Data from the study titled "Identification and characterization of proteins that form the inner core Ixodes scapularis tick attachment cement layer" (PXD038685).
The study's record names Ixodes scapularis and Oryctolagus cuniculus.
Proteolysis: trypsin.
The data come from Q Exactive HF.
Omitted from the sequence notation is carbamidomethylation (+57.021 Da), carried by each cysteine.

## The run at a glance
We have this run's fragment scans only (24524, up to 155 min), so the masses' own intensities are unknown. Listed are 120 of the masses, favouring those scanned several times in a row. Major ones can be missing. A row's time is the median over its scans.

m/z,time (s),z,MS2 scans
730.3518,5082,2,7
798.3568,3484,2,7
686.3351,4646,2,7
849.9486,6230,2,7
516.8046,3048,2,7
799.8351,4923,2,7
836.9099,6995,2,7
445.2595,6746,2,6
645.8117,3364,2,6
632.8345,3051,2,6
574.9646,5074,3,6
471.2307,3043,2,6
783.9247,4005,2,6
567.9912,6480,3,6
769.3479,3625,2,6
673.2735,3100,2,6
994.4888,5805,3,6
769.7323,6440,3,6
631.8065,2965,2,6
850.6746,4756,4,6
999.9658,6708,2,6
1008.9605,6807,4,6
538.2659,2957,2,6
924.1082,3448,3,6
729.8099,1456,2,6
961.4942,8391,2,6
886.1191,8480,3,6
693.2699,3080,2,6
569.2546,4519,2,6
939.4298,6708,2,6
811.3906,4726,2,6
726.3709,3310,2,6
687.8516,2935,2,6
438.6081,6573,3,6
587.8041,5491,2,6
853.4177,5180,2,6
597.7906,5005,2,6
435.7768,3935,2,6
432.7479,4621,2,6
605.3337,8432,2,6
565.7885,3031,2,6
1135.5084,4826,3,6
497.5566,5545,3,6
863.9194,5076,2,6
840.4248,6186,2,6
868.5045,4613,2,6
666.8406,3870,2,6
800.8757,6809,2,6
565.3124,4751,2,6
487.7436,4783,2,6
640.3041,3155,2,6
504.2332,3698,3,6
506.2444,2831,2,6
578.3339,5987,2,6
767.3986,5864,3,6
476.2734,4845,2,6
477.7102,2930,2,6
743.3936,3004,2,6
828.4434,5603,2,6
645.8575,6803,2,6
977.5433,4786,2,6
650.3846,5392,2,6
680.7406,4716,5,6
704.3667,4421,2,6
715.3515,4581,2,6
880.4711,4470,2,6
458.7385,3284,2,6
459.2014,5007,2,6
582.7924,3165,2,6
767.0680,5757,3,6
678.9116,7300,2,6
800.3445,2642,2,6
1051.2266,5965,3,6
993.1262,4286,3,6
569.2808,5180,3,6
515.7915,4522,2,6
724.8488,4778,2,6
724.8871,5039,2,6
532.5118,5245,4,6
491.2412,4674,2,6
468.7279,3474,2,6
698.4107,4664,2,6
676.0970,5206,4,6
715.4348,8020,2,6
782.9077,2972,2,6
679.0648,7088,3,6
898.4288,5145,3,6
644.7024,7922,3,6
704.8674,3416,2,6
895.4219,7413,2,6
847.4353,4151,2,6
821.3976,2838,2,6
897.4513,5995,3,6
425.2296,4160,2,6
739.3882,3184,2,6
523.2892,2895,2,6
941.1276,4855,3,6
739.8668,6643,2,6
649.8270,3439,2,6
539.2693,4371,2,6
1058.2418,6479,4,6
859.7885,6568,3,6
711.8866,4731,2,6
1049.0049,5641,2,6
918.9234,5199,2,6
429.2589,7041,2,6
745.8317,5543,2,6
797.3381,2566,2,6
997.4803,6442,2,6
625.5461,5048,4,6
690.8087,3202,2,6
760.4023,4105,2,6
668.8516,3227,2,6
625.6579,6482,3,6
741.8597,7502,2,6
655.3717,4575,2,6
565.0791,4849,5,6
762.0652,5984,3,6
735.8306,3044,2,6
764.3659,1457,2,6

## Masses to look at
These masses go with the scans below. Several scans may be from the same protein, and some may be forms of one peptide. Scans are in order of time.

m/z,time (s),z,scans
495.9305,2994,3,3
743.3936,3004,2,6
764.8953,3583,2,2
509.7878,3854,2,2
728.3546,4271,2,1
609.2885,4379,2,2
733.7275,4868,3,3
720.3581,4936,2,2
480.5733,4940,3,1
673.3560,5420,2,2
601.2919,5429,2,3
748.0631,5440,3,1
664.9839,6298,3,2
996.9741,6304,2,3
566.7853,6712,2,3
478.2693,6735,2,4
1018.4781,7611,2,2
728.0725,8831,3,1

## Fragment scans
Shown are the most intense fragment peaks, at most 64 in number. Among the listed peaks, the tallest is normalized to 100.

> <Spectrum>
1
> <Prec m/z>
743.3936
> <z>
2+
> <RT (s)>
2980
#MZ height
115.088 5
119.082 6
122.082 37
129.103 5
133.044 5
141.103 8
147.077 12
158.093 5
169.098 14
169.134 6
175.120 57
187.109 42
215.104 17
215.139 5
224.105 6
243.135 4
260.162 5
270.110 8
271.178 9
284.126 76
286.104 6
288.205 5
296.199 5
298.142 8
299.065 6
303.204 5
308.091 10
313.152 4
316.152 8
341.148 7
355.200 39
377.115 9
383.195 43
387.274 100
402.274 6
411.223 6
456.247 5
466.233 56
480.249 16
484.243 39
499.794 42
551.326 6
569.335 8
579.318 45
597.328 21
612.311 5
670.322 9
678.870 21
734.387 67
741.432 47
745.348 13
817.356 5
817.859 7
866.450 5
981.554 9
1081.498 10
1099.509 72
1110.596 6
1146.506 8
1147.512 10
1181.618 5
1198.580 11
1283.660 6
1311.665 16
Interpreted peaks:
175.120: y1 +R
288.205: y2 +I
387.274: y3 +V
741.432: y7
499.794: y9^2 +TR
678.870: y13^2
745.348: b7
1099.509: b11
1198.580: b12 +V
1311.665: b13 +I
158.093: y1-NH3
271.178: y2-NH3
981.554: y9-NH3
1110.596: y10-NH3
270.110: b3-H2O
341.148: b4-H2O
1081.498: b11-H2O
1283.660: a13
734.387: precursor-H2O^2
141.103: PA-CO internal
169.098: PA internal
187.109: DV-CO internal
215.104: DV internal
Shortlist:
1. ESAAETRPAADVIR - 90%

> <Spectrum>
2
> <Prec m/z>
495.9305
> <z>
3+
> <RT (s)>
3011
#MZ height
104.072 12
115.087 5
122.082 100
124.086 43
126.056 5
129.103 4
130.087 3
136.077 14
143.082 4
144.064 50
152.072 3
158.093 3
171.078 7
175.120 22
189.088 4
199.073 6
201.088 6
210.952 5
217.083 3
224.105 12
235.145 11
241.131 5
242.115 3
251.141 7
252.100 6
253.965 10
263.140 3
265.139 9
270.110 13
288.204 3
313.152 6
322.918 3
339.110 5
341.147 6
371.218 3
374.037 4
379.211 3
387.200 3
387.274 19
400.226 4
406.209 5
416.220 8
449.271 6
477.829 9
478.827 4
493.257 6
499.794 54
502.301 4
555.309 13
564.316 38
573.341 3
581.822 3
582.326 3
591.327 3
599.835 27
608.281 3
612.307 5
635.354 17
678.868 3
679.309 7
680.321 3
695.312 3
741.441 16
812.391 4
Same neutral mass as scan 1, at another charge. The peaks in common include that scan's y1, y2, y3, y9^2 and y13^2.
Interpreted peaks:
175.120: y1 +R
288.204: y2 +I
387.274: y3 +V
502.301: y4 +D
573.341: y5 +A
371.218: y7^2 +PA
449.271: y8^2 +R
499.794: y9^2 +T
564.316: y10^2 +E
599.835: y11^2 +A
400.226: y11^3
635.354: y12^2 +A
678.868: y13^2 +S
217.083: b2 +ES
158.093: y1-NH3
555.309: y10-H2O^2
591.327: y11-NH3^2
199.073: b2-H2O
270.110: b3-H2O
341.147: b4-H2O
189.088: a2
387.200: ETR internal
Shortlist:
1. ESAAETRPAADVIR - 99%

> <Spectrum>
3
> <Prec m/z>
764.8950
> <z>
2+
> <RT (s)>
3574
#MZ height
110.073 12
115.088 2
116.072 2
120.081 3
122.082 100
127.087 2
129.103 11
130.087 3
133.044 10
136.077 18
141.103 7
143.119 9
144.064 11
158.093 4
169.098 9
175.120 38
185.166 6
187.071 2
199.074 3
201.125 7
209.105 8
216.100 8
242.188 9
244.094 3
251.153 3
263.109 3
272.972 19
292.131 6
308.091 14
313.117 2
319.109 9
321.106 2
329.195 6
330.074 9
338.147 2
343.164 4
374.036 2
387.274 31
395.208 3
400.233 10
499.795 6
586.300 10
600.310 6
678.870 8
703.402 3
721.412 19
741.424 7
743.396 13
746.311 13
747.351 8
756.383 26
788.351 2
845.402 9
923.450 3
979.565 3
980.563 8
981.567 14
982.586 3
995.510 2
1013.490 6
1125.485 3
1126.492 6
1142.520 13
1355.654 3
Interpreted peaks:
175.120: y1 +R
387.274: y3 +VI
741.424: y7
499.795: y9^2 +TR
678.870: y13^2
788.351: b7
1142.520: b11
158.093: y1-NH3
980.563: y9-H2O
981.567: y9-NH3
313.117: b3-H2O
1125.485: b11-NH3
756.383: precursor-NH3^2
Shortlist:
1. (+43.01)-ESAAETRPAADVIR - 40%

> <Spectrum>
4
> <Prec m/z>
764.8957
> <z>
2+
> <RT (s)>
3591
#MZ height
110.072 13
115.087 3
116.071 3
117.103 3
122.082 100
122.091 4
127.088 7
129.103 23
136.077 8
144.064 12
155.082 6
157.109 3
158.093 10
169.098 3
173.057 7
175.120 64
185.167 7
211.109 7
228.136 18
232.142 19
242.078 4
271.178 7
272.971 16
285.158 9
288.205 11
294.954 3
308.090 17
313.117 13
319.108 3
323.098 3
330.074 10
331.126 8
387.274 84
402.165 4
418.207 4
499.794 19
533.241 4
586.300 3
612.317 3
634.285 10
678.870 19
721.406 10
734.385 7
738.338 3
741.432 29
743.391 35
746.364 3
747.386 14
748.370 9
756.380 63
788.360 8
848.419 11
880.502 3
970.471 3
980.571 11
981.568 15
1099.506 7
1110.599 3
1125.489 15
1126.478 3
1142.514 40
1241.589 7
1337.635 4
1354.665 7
Relative to scan 1, the neutral mass is about 43.00 Da heavier. The peaks in common include scan 1's y1, y2, y3, y7, y9^2 and y13^2. Shifted by that mass: scan 1's b7 to 788.360, b11 to 1142.514, b12 to 1241.589, b13 to 1354.665.
Interpreted peaks:
175.120: y1 +R
288.205: y2 +I
387.274: y3 +V
741.432: y7
499.794: y9^2 +TR
678.870: y13^2
173.057: b1 +(+43.01)-E
331.126: b3 +SA
402.165: b4 +A
788.360: b7 +ETR
1142.514: b11
1241.589: b12 +V
1354.665: b13 +I
157.109: y1-H2O
158.093: y1-NH3
271.178: y2-NH3
880.502: y8-NH3
980.571: y9-H2O
1110.599: y10-NH3
242.078: b2-H2O
313.117: b3-H2O
1125.489: b11-NH3
1337.635: b13-NH3
756.380: precursor-NH3^2
169.098: PA internal
Shortlist:
1. (+43.01)-ESAAETRPAADVIR - 90%

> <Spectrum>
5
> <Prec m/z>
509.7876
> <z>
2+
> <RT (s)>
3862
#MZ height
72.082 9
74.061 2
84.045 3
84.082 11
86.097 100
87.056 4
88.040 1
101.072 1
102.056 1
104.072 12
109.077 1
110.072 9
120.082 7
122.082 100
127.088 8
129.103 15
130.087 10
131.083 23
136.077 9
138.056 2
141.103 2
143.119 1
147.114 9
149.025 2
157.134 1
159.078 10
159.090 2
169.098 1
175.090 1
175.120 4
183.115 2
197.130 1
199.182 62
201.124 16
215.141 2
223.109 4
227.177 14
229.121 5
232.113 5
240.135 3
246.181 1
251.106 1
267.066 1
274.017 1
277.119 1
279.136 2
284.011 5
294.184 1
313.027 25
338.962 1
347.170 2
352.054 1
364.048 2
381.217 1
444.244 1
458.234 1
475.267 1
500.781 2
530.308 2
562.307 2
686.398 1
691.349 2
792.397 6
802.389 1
Interpreted peaks:
147.114: y1 +K
246.181: y2 +V
562.307: y5 +NAM
691.349: y6 +E
792.397: y7 +T
227.177: b2 +LL
129.103: y1-H2O
130.087: y1-NH3
444.244: y8-H2O^2
199.182: a2
500.781: precursor-H2O^2
197.130: LT-H2O internal
215.141: LT internal
72.082: immonium V
74.061: immonium T
84.045: immonium E-H2O
84.082: immonium K-NH3
86.097: immonium L/I
87.056: immonium N
102.056: immonium E
Shortlist:
1. LLTENAMVK - 99%

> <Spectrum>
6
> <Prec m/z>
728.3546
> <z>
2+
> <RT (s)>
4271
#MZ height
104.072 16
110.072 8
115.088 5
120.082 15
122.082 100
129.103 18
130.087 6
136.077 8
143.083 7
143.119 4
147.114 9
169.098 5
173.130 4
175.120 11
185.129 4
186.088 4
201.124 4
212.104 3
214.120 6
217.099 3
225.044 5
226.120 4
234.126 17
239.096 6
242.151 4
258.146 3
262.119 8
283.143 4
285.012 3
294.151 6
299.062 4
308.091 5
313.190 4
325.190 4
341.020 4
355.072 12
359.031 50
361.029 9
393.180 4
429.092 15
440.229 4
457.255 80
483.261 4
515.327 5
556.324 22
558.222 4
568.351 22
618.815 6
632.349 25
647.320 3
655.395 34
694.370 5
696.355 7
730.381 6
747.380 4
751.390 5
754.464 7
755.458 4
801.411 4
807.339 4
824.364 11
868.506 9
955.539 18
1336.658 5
Interpreted peaks:
147.114: y1 +K
294.151: y2 +M(+15.99)
632.349: y6
747.380: y7 +D
262.119: b2 +NF
824.364: b7
129.103: y1-H2O
130.087: y1-NH3
568.351: y6-CH4SO
807.339: b7-NH3
234.126: a2
696.355: precursor-CH4SO^2
120.082: immonium F
Shortlist:
1. NFGDFKDPGALM(+15.99)K - 90%
Probably mixed in: AAASSLSNVVVPGAGR (2+, m/z 728.41): b2 143.083, y1 175.120, b3 214.120, y5 457.255, y6 556.324, y7 655.395, y8 754.464, b9 801.411, y9 868.506, y10 955.539

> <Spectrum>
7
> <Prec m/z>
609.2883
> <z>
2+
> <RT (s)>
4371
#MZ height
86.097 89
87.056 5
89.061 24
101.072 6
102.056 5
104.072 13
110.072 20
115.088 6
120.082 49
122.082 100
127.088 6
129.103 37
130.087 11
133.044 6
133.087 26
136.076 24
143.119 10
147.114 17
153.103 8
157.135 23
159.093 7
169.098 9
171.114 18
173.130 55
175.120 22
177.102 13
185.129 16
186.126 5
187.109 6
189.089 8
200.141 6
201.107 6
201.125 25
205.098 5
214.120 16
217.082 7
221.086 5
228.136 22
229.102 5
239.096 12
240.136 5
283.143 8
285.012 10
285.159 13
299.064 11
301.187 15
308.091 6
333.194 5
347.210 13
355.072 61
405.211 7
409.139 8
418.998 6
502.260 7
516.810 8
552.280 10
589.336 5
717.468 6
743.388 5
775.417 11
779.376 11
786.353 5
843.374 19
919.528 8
Interpreted peaks:
147.114: y1 +K
405.211: y5
552.280: y6 +F
786.353: y8 +SM(+15.99)
843.374: y9 +G
171.114: b2 +LG
228.136: b3 +G
129.103: y1-H2O
130.087: y1-NH3
779.376: y9-CH4SO
153.103: b2-H2O
143.119: a2
200.141: a3
86.097: immonium L/I
120.082: immonium F
Shortlist:
1. LGGFGSM(+15.99)FGGGSK - 99%

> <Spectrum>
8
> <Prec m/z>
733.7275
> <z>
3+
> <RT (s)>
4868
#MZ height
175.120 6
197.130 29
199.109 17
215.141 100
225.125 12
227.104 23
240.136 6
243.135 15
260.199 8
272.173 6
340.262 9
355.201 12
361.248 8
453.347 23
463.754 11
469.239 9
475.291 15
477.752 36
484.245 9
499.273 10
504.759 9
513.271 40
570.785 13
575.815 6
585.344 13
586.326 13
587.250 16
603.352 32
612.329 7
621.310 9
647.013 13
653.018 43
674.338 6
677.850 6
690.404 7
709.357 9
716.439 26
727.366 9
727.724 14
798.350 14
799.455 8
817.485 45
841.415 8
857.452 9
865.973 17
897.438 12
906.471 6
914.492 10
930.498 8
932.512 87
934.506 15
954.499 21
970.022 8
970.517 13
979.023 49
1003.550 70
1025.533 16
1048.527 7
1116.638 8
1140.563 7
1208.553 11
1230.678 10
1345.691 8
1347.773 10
Interpreted peaks:
260.199: y2 +LK
361.248: y3 +T
475.291: y4 +N
603.352: y5 +Q
716.439: y6 +I
817.485: y7 +T
932.512: y8 +D
1003.550: y9 +A
1116.638: y10 +L
1230.678: y11 +N
865.973: y15^2
930.498: y16^2 +E
979.023: y17^2 +P
653.018: y17^3
243.135: b2 +EL
585.344: y5-H2O
586.326: y5-NH3
970.022: y17-H2O^2
970.517: y17-NH3^2
225.125: b2-H2O
215.141: a2
727.724: precursor-H2O^3
199.109: PE-CO internal
227.104: PE internal
355.201: PEK internal
484.245: PEKE internal
727.366: PEKEKD internal
Shortlist:
1. ELPEKEKDNLADTIQNTLK - 99%

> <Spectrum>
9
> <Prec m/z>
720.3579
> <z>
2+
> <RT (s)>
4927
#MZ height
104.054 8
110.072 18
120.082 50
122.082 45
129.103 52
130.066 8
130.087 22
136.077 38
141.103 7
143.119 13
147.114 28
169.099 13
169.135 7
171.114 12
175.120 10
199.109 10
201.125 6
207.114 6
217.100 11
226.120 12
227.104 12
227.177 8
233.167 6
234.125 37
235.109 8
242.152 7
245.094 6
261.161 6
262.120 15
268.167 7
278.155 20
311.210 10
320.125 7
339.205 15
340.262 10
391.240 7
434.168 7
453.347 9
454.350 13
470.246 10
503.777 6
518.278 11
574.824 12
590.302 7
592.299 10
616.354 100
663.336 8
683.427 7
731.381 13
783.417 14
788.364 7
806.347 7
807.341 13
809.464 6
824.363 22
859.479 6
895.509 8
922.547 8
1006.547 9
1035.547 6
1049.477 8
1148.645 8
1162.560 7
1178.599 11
Against scan 6, this peptide measures about 15.99 Da lighter. Recurring here: that scan's b2, b7 and y1. Moved by the same mass: that scan's y2 to 278.155, y6 to 616.354, y7 to 731.381.
Interpreted peaks:
147.114: y1 +K
278.155: y2 +M
391.240: y3 +L
616.354: y6 +PGA
731.381: y7 +D
859.479: y8 +K
1006.547: y9 +F
503.777: y9^2
1178.599: y11 +GD
663.336: y12^2 +F
262.120: b2 +NF
434.168: b4 +GD
824.363: b7 +FKD
1049.477: b10 +PGA
1162.560: b11 +L
129.103: y1-H2O
130.087: y1-NH3
245.094: b2-NH3
806.347: b7-H2O
807.341: b7-NH3
234.125: a2
226.120: PGA internal
242.152: GAL internal
320.125: FGD internal
339.205: PGAL internal
470.246: PGALM internal
104.054: immonium M
120.082: immonium F
Shortlist:
1. NFGDFKDPGALMK - 99%

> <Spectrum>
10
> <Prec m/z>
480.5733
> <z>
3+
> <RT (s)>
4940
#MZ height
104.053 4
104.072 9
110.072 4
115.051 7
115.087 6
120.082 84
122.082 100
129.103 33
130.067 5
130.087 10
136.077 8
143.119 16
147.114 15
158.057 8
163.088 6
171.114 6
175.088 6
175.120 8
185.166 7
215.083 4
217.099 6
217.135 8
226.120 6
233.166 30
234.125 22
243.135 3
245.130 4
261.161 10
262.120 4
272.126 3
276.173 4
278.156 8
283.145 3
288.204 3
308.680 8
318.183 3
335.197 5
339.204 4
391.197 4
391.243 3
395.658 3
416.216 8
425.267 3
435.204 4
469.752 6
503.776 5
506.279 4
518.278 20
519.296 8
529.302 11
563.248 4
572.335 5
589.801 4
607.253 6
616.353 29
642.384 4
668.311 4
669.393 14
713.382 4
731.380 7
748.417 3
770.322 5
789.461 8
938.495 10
Same neutral mass as scan 9, in a different charge state and at about the same time. The peaks in common include that scan's b2, y1, y2, y3, y6, y7 and y9^2.
Interpreted peaks:
147.114: y1 +K
278.156: y2 +M
391.243: y3 +L
519.296: y5 +GA
616.353: y6 +P
308.680: y6^2
731.380: y7 +D
503.776: y9^2 +FK
589.801: y11^2 +GD
262.120: b2 +NF
129.103: y1-H2O
130.087: y1-NH3
234.125: a2
226.120: PGA internal
339.204: PGAL internal
104.053: immonium M
120.082: immonium F
Shortlist:
1. NFGDFKDPGALMK - 99%

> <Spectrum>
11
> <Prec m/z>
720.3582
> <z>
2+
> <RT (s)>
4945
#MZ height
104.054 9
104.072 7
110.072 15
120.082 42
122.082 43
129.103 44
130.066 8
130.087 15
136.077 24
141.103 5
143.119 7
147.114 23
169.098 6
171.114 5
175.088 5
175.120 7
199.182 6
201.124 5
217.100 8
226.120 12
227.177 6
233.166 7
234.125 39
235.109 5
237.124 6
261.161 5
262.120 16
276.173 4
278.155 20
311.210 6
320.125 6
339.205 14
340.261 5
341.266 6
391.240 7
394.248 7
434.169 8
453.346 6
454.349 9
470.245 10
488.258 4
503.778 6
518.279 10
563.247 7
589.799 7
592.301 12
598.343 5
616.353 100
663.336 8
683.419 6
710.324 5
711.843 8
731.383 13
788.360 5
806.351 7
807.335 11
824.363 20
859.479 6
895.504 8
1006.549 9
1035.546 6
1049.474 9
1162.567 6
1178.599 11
The same precursor as scan 9 and at about the same time. Recurring here: that scan's y3, y6, y7, y8, y9, y9^2, y11 and y12^2.
Interpreted peaks:
147.114: y1 +K
278.155: y2 +M
391.240: y3 +L
616.353: y6 +PGA
731.383: y7 +D
859.479: y8 +K
1006.549: y9 +F
503.778: y9^2
1178.599: y11 +GD
589.799: y11^2
663.336: y12^2 +F
262.120: b2 +NF
434.169: b4 +GD
824.363: b7 +FKD
1049.474: b10 +PGA
1162.567: b11 +L
129.103: y1-H2O
130.087: y1-NH3
806.351: b7-H2O
807.335: b7-NH3
234.125: a2
711.843: precursor-NH3^2
226.120: PGA internal
276.173: FK internal
320.125: FGD internal
339.205: PGAL internal
470.245: PGALM internal
488.258: FKDP internal
104.054: immonium M
120.082: immonium F
Shortlist:
1. NFGDFKDPGALMK - 99%

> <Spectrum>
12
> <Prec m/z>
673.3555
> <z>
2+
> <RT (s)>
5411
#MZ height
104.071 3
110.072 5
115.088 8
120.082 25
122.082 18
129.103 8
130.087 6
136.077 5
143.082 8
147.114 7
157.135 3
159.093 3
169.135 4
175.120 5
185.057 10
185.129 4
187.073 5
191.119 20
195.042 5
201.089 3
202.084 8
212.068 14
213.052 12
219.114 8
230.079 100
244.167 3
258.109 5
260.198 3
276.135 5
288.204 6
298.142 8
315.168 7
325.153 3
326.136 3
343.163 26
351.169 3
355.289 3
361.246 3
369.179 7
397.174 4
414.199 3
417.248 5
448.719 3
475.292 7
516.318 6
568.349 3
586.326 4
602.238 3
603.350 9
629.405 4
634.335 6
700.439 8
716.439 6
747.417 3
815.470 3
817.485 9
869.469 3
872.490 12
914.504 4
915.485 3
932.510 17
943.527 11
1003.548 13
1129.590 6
Relative to scan 8, this peptide measures about 853.46 Da lighter. Recurring here: scan 8's y2, y3, y4, y5, y6, y7, y8 and y9.
Interpreted peaks:
147.114: y1 +K
260.198: y2 +L
361.246: y3 +T
475.292: y4 +N
603.350: y5 +Q
716.439: y6 +I
817.485: y7 +T
932.510: y8 +D
1003.548: y9 +A
230.079: b2 +DN
343.163: b3 +L
414.199: b4 +A
129.103: y1-H2O
130.087: y1-NH3
586.326: y5-NH3
914.504: y8-H2O
915.485: y8-NH3
212.068: b2-H2O
213.052: b2-NH3
325.153: b3-H2O
326.136: b3-NH3
397.174: b4-NH3
202.084: a2
315.168: a3
157.135: LA-CO internal
185.129: LA internal
187.073: AD internal
Shortlist:
1. DNLADTIQNTLK - 99%
Probably mixed in: AFGEAGDALVELR (2+, m/z 674.35): y1 175.120, b2 219.114, b3 276.135, y2 288.204, y3 417.248, y4 516.318, y5 629.405, y6 700.439, y7 815.470, y8 872.490, y9 943.527, y11 1129.590

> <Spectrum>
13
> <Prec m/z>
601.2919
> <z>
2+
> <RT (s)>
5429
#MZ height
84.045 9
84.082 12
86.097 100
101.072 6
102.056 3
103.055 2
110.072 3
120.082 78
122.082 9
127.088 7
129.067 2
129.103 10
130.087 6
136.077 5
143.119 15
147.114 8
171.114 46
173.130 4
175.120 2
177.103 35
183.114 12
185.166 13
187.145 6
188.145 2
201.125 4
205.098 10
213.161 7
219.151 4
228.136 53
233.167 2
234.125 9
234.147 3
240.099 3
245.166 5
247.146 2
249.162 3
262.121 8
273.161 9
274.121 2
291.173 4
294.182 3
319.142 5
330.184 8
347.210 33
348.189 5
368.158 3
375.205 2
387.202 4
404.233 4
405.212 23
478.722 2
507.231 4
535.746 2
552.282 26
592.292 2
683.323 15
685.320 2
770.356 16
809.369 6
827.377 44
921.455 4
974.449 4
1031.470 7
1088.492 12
Relative to scan 7, this peptide measures about 15.99 Da lighter. Recurring here: that scan's b2, b3, y1, y5 and y6. Moved by the same mass: scan 7's y8 to 770.356, y9 to 827.377.
Interpreted peaks:
147.114: y1 +K
234.147: y2 +S
348.189: y4 +GG
405.212: y5 +G
552.282: y6 +F
683.323: y7 +M
770.356: y8 +S
827.377: y9 +G
974.449: y10 +F
1031.470: y11 +G
1088.492: y12 +G
171.114: b2 +LG
228.136: b3 +G
375.205: b4 +F
129.103: y1-H2O
130.087: y1-NH3
273.161: y3-H2O
387.202: y5-H2O
809.369: y9-H2O
478.722: y10-H2O^2
507.231: y11-H2O^2
535.746: y12-H2O^2
143.119: a2
347.210: a4
592.292: precursor-H2O^2
177.103: GF-CO internal
205.098: GF internal
262.121: GGF internal
319.142: GGFG internal
84.082: immonium K-NH3
86.097: immonium L/I
120.082: immonium F
Shortlist:
1. LGGFGSMFGGGSK - 99%

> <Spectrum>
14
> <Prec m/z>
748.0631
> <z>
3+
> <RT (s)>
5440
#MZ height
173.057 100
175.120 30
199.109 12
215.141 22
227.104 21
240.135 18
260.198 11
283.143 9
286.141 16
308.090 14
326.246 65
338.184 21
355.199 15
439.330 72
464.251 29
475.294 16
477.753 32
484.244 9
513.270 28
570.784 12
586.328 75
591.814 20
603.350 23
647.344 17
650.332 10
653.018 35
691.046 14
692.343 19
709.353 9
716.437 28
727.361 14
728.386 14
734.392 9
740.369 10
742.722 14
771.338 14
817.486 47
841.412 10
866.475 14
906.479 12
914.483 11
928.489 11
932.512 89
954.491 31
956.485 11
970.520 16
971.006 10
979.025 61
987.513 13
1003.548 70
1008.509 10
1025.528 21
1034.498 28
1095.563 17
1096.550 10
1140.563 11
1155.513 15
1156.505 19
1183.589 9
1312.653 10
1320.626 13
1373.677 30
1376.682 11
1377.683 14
Relative to scan 8, this peptide measures about 43.01 Da heavier. Recurring here: scan 8's y4, y5, y6, y7, y8, y9, y17^2 and y17^3. Moved by the same mass: scan 8's b2 to 286.141.
Interpreted peaks:
260.198: y2 +LK
475.294: y4 +NT
603.350: y5 +Q
716.437: y6 +I
817.486: y7 +T
932.512: y8 +D
1003.548: y9 +A
979.025: y17^2
653.018: y17^3
173.057: b1 +(+43.01)-E
286.141: b2 +L
586.328: y5-NH3
970.520: y17-NH3^2
355.199: a3
484.244: PEKE internal
Shortlist:
1. (+43.01)-ELPEKEKDNLADTIQNTLK - 90%

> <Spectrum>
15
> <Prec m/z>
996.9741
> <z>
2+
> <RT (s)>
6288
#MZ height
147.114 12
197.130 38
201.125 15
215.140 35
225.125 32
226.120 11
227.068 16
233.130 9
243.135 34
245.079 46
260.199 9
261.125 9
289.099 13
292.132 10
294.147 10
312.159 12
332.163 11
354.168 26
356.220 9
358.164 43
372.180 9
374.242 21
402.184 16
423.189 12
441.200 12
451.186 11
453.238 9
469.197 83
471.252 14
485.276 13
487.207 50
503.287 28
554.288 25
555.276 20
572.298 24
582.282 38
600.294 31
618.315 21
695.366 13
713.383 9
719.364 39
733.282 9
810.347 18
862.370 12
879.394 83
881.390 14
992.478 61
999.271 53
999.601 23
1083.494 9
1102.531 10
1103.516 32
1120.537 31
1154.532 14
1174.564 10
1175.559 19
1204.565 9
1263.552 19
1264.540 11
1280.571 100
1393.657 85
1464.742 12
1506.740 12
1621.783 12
Interpreted peaks:
147.114: y1 +K
260.199: y2 +I
374.242: y3 +N
503.287: y4 +E
618.315: y5 +D
719.364: y6 +T
879.394: y7 +C
992.478: y8 +L
1120.537: y9 +Q
1280.571: y10 +C
1393.657: y11 +L
1506.740: y12 +I
1621.783: y13 +D
243.135: b2 +EL
372.180: b3 +E
487.207: b4 +D
600.294: b5 +I
713.383: b6 +L
485.276: y4-H2O
862.370: y7-NH3
1102.531: y9-H2O
1103.516: y9-NH3
1263.552: y10-NH3
225.125: b2-H2O
354.168: b3-H2O
469.197: b4-H2O
582.282: b5-H2O
695.366: b6-H2O
215.140: a2
572.298: a5
227.068: ED-H2O internal
245.079: ED internal
289.099: CQ internal
358.164: LED internal
402.184: LCQ internal
471.252: LEDI internal
Shortlist:
1. ELEDILCQLCTDENIK - 99%

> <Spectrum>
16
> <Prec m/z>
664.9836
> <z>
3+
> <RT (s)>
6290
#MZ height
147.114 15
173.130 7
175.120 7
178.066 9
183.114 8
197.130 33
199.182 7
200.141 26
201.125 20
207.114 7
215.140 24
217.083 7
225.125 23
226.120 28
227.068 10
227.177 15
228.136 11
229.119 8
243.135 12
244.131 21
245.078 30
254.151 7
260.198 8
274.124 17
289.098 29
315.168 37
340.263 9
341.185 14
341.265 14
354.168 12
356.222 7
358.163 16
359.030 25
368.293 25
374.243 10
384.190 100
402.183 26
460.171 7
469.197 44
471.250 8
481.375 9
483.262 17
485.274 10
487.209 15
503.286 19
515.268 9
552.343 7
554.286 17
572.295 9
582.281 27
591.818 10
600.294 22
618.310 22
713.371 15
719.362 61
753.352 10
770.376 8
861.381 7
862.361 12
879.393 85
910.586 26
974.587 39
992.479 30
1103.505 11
The same neutral mass as scan 15, in a different charge state and at about the same time. The peaks in common include that scan's y1, y2, y3, y4, y5, y6, y7 and y8.
Interpreted peaks:
147.114: y1 +K
260.198: y2 +I
374.243: y3 +N
503.286: y4 +E
618.310: y5 +D
719.362: y6 +T
879.393: y7 +C
992.479: y8 +L
243.135: b2 +EL
487.209: b4 +ED
600.294: b5 +I
713.371: b6 +L
485.274: y4-H2O
861.381: y7-H2O
862.361: y7-NH3
1103.505: y9-NH3
225.125: b2-H2O
354.168: b3-H2O
469.197: b4-H2O
582.281: b5-H2O
215.140: a2
572.295: a5
358.163: LED internal
402.183: LCQ internal
460.171: TDEN internal
471.250: LEDI internal
515.268: ILCQ internal
Shortlist:
1. ELEDILCQLCTDENIK - 99%

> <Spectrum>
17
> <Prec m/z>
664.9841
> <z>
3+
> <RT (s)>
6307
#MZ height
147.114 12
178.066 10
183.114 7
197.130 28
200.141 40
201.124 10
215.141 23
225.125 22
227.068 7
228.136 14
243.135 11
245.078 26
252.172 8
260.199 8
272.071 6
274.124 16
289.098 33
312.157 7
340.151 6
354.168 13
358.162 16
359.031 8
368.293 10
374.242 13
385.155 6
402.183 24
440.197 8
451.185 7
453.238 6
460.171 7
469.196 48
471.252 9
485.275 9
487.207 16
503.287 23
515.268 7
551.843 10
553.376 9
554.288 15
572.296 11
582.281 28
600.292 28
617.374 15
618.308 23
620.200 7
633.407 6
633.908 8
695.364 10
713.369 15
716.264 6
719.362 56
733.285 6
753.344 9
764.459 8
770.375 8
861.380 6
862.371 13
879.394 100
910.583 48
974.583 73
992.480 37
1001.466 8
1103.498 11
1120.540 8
The same precursor as scan 16 and at about the same time. Shared peaks include that scan's y1, y2, y3, y4, y5, y6, y7 and y8.
Interpreted peaks:
147.114: y1 +K
260.199: y2 +I
374.242: y3 +N
503.287: y4 +E
618.308: y5 +D
719.362: y6 +T
879.394: y7 +C
440.197: y7^2
992.480: y8 +L
1120.540: y9 +Q
243.135: b2 +EL
487.207: b4 +ED
600.292: b5 +I
1001.466: b8 +LCQ
485.275: y4-H2O
861.380: y7-H2O
862.371: y7-NH3
225.125: b2-H2O
354.168: b3-H2O
469.196: b4-H2O
582.281: b5-H2O
695.364: b6-H2O
215.141: a2
572.296: a5
200.141: NI-CO internal
227.068: ED-H2O internal
228.136: NI internal
245.078: ED internal
274.124: LC internal
289.098: CQ internal
340.151: LED-H2O internal
358.162: LED internal
402.183: LCQ internal
460.171: TDEN internal
515.268: ILCQ internal
Shortlist:
1. ELEDILCQLCTDENIK - 99%

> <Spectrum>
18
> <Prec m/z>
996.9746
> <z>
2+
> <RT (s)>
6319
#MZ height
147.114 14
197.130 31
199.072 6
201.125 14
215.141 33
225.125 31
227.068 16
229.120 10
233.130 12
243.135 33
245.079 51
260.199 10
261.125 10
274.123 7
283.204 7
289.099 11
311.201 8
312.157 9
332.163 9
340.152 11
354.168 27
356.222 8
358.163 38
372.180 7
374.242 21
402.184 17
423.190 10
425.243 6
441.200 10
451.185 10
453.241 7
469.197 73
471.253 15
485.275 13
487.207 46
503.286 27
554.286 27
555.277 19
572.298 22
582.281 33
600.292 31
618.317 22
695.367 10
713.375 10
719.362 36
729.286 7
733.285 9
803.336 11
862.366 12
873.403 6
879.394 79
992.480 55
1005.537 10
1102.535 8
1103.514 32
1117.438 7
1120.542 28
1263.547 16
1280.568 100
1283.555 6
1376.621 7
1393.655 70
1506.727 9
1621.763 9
The same precursor as scan 15. The peaks in common include scan 15's y6, y7, y8, y9, y10, y11, y12 and y13.
Interpreted peaks:
147.114: y1 +K
260.199: y2 +I
374.242: y3 +N
503.286: y4 +E
618.317: y5 +D
719.362: y6 +T
879.394: y7 +C
992.480: y8 +L
1120.542: y9 +Q
1280.568: y10 +C
1393.655: y11 +L
1506.727: y12 +I
1621.763: y13 +D
243.135: b2 +EL
372.180: b3 +E
487.207: b4 +D
600.292: b5 +I
713.375: b6 +L
873.403: b7 +C
485.275: y4-H2O
862.366: y7-NH3
1102.535: y9-H2O
1103.514: y9-NH3
1263.547: y10-NH3
1376.621: y11-NH3
225.125: b2-H2O
354.168: b3-H2O
469.197: b4-H2O
582.281: b5-H2O
695.367: b6-H2O
215.141: a2
572.298: a5
201.125: DI-CO internal
227.068: ED-H2O internal
229.120: DI internal
245.079: ED internal
274.123: LC internal
289.099: CQ internal
340.152: LED-H2O internal
358.163: LED internal
402.184: LCQ internal
Shortlist:
1. ELEDILCQLCTDENIK - 99%

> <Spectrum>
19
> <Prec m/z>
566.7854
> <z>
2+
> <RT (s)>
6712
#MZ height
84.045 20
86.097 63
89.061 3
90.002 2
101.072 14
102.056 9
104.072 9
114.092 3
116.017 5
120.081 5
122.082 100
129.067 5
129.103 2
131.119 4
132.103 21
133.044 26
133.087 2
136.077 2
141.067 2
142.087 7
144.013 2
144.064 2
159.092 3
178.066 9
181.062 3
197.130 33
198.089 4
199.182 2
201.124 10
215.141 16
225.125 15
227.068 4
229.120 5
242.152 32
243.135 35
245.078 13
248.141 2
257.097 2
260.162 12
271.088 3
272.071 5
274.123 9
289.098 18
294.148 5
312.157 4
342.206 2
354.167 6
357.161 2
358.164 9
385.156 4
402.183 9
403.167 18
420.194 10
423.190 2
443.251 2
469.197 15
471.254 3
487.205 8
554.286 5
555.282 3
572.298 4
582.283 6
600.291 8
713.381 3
Relative to scan 16, this peptide measures about 860.37 Da lighter. The peaks in common include that scan's b2, b4, b5 and b6. Moved by the same mass: that scan's y8 to 132.103 (y1 here).
Interpreted peaks:
132.103: y1 +L
260.162: y2 +Q
420.194: y3 +C
243.135: b2 +EL
487.205: b4 +ED
600.291: b5 +I
713.381: b6 +L
114.092: y1-H2O
242.152: y2-H2O
402.183: y3-H2O
403.167: y3-NH3
225.125: b2-H2O
354.167: b3-H2O
469.197: b4-H2O
582.283: b5-H2O
102.056: a1
215.141: a2
572.298: a5
342.206: DIL internal
358.164: LED internal
84.045: immonium E-H2O
86.097: immonium L/I
101.072: immonium Q
133.044: immonium C(cam)
Shortlist:
1. ELEDILCQL - 99%

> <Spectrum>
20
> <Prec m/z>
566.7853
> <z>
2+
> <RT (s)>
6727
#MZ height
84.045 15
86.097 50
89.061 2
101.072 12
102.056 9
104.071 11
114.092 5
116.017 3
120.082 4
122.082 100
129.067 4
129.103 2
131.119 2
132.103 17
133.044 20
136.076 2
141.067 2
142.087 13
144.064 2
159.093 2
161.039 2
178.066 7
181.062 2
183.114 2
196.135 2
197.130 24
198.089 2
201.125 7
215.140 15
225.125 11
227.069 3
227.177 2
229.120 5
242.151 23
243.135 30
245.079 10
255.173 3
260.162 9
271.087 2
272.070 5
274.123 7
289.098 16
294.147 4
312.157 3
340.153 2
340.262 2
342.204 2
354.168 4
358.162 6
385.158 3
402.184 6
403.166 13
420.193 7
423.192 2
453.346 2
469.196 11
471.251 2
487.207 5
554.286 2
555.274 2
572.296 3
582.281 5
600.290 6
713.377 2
The same precursor as scan 19 and at about the same time. Shared peaks include that scan's b2, b4, b5, b6, y1, y2 and y3.
Interpreted peaks:
132.103: y1 +L
260.162: y2 +Q
420.193: y3 +C
243.135: b2 +EL
487.207: b4 +ED
600.290: b5 +I
713.377: b6 +L
114.092: y1-H2O
242.151: y2-H2O
402.184: y3-H2O
403.166: y3-NH3
225.125: b2-H2O
354.168: b3-H2O
469.196: b4-H2O
582.281: b5-H2O
102.056: a1
215.140: a2
572.296: a5
340.153: LED-H2O internal
342.204: DIL internal
358.162: LED internal
471.251: LEDI internal
84.045: immonium E-H2O
86.097: immonium L/I
101.072: immonium Q
133.044: immonium C(cam)
Shortlist:
1. ELEDILCQL - 99%

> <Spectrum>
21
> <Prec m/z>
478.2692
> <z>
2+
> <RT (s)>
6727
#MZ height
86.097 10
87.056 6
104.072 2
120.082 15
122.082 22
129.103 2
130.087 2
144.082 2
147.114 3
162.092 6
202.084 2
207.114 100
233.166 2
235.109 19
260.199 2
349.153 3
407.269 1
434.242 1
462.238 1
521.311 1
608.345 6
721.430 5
Interpreted peaks:
147.114: y1 +K
260.199: y2 +L
407.269: y3 +F
521.311: y4 +N
608.345: y5 +S
721.430: y6 +L
235.109: b2 +SF
129.103: y1-H2O
130.087: y1-NH3
207.114: a2
202.084: SN internal
349.153: SNF internal
462.238: FLSN internal
86.097: immonium L/I
87.056: immonium N
120.082: immonium F
Shortlist:
1. SFLSNFLK - 99%

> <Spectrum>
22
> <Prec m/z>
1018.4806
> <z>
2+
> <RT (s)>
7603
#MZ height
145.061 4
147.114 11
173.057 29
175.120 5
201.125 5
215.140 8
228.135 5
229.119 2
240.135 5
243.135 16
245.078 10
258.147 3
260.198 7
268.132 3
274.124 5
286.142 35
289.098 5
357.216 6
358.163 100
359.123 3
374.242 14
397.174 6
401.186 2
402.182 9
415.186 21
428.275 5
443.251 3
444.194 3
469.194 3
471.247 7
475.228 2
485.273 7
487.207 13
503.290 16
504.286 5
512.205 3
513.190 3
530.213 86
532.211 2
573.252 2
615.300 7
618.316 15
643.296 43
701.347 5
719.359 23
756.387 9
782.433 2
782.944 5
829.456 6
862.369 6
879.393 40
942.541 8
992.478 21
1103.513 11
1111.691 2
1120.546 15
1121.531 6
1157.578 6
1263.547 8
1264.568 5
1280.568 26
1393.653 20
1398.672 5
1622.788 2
Relative to scan 18, this peptide measures about 43.01 Da heavier. Shared peaks include scan 18's y4, y5, y6, y7, y8, y9, y10 and y11. Shifted by that mass: scan 18's b2 to 286.142, b3 to 415.186, b4 to 530.213, b5 to 643.296, b6 to 756.387.
Interpreted peaks:
147.114: y1 +K
260.198: y2 +I
374.242: y3 +N
503.290: y4 +E
618.316: y5 +D
719.359: y6 +T
879.393: y7 +C
992.478: y8 +L
1120.546: y9 +Q
1280.568: y10 +C
1393.653: y11 +L
173.057: b1 +(+43.01)-E
286.142: b2 +L
415.186: b3 +E
530.213: b4 +D
643.296: b5 +I
756.387: b6 +L
357.216: y3-NH3
485.273: y4-H2O
701.347: y6-H2O
862.369: y7-NH3
1103.513: y9-NH3
1263.547: y10-NH3
268.132: b2-H2O
397.174: b3-H2O
512.205: b4-H2O
145.061: a1
258.147: a2
615.300: a5
201.125: DI-CO internal
215.140: LE-CO internal
228.135: NI internal
229.119: DI internal
243.135: LE internal
245.078: ED internal
274.124: LC internal
289.098: CQ internal
358.163: LED internal
359.123: DEN internal
402.182: LCQ internal
471.247: LEDI internal
Shortlist:
1. (+43.01)-ELEDILCQLCTDENIK - 90%

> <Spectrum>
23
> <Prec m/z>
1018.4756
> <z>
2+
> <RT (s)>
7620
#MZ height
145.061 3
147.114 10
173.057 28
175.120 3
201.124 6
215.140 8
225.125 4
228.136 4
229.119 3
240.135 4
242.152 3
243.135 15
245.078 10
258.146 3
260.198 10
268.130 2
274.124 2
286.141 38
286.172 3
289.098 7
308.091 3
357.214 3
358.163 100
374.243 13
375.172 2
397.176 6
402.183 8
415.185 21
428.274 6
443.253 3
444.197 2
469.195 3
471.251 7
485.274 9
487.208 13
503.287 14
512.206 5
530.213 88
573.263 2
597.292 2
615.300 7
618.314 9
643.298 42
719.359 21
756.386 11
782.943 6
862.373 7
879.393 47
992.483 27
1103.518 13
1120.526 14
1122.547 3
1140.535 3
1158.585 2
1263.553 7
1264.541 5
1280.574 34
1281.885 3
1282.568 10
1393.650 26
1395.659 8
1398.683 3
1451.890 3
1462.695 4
The same precursor as scan 22 and at about the same time. Shared peaks include scan 22's y3, y4, y5, y6, y7, y8, y10 and y11.
Interpreted peaks:
147.114: y1 +K
260.198: y2 +I
374.243: y3 +N
503.287: y4 +E
618.314: y5 +D
719.359: y6 +T
879.393: y7 +C
992.483: y8 +L
1280.574: y10 +CQ
1393.650: y11 +L
173.057: b1 +(+43.01)-E
286.141: b2 +L
415.185: b3 +E
530.213: b4 +D
643.298: b5 +I
756.386: b6 +L
357.214: y3-NH3
485.274: y4-H2O
862.373: y7-NH3
1103.518: y9-NH3
1263.553: y10-NH3
268.130: b2-H2O
397.176: b3-H2O
512.206: b4-H2O
1140.535: b9-NH3
145.061: a1
258.146: a2
615.300: a5
201.124: DI-CO internal
215.140: LE-CO internal
225.125: LE-H2O internal
228.136: NI internal
229.119: DI internal
242.152: QL internal
243.135: LE internal
245.078: ED internal
274.124: LC internal
289.098: CQ internal
358.163: LED internal
375.172: LCT internal
402.183: LCQ internal
471.251: LEDI internal
Shortlist:
1. (+43.01)-ELEDILCQLCTDENIK - 90%

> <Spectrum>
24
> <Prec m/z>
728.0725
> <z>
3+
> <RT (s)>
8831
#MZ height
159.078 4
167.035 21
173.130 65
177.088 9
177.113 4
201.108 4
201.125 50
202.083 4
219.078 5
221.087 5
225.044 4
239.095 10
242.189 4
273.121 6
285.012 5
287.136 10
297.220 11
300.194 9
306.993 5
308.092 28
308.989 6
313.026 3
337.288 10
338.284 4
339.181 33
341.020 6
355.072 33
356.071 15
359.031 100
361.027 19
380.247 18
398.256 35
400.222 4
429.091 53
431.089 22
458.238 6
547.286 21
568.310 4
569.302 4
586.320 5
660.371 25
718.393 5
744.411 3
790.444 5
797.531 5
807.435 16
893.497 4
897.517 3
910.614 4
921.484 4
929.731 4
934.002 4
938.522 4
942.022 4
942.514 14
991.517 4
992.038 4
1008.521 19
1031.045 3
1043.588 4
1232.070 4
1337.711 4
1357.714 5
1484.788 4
Interpreted peaks:
177.088: y2 +SA
547.286: y7
660.371: y8 +L
807.435: y9 +F
921.484: y10 +N
1008.521: y11 +S
201.125: b2 +SL
300.194: b3 +V
586.320: b6 +TNA
159.078: y2-H2O
273.121: y4-H2O
568.310: b6-H2O
569.302: b6-NH3
897.517: b9-NH3
1043.588: b10-H2O
173.130: a2
202.083: GGS internal
287.136: TNA internal
400.222: TNAI internal
Shortlist:
1. SLVTNAIKSFLSNFLKGAGGSA - 90%

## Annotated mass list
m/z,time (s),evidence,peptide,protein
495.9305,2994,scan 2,ESAAETRPAADVIR,Uncharacterized protein (B7Q4P0)
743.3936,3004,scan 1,ESAAETRPAADVIR,Uncharacterized protein (B7Q4P0)
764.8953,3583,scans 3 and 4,(+43.01)-ESAAETRPAADVIR,Uncharacterized protein (B7Q4P0)
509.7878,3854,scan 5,LLTENAMVK,Uncharacterized protein (B7Q4P0)
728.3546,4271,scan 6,NFGDFKDPGALM(+15.99)K,Uncharacterized protein (B7Q4P0)
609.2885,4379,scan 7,LGGFGSM(+15.99)FGGGSK,Uncharacterized protein (B7Q4P0)
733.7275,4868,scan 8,ELPEKEKDNLADTIQNTLK,Uncharacterized protein (B7Q4P0)
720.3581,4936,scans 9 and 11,NFGDFKDPGALMK,Uncharacterized protein (B7Q4P0)
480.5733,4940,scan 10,NFGDFKDPGALMK,Uncharacterized protein (B7Q4P0)
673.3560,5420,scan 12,DNLADTIQNTLK,Uncharacterized protein (B7Q4P0)
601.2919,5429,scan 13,LGGFGSMFGGGSK,Uncharacterized protein (B7Q4P0)
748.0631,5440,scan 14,(+43.01)-ELPEKEKDNLADTIQNTLK,Uncharacterized protein (B7Q4P0)
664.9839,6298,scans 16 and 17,ELEDILCQLCTDENIK,Uncharacterized protein (B7Q4P0)
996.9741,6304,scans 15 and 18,ELEDILCQLCTDENIK,Uncharacterized protein (B7Q4P0)
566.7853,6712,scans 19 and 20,ELEDILCQL,Uncharacterized protein (B7Q4P0)
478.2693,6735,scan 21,SFLSNFLK,Uncharacterized protein (B7Q4P0)
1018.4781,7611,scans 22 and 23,(+43.01)-ELEDILCQLCTDENIK,Uncharacterized protein (B7Q4P0)
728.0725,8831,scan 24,SLVTNAIKSFLSNFLKGAGGSA,Uncharacterized protein (B7Q4P0)

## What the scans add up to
- Scans 1, 2, 4, 5, 6, 7, 8, 9, 10, 11, 12, 13, 14, 15, 16, 17, 18, 19, 20, 21, 22, 23 and 24: 10 peptides of Uncharacterized protein (8035856, B7Q4P0). These scans cover residues 11-26, 51-63 and 76-152 of its 152 residues. Scan 3 may belong here too.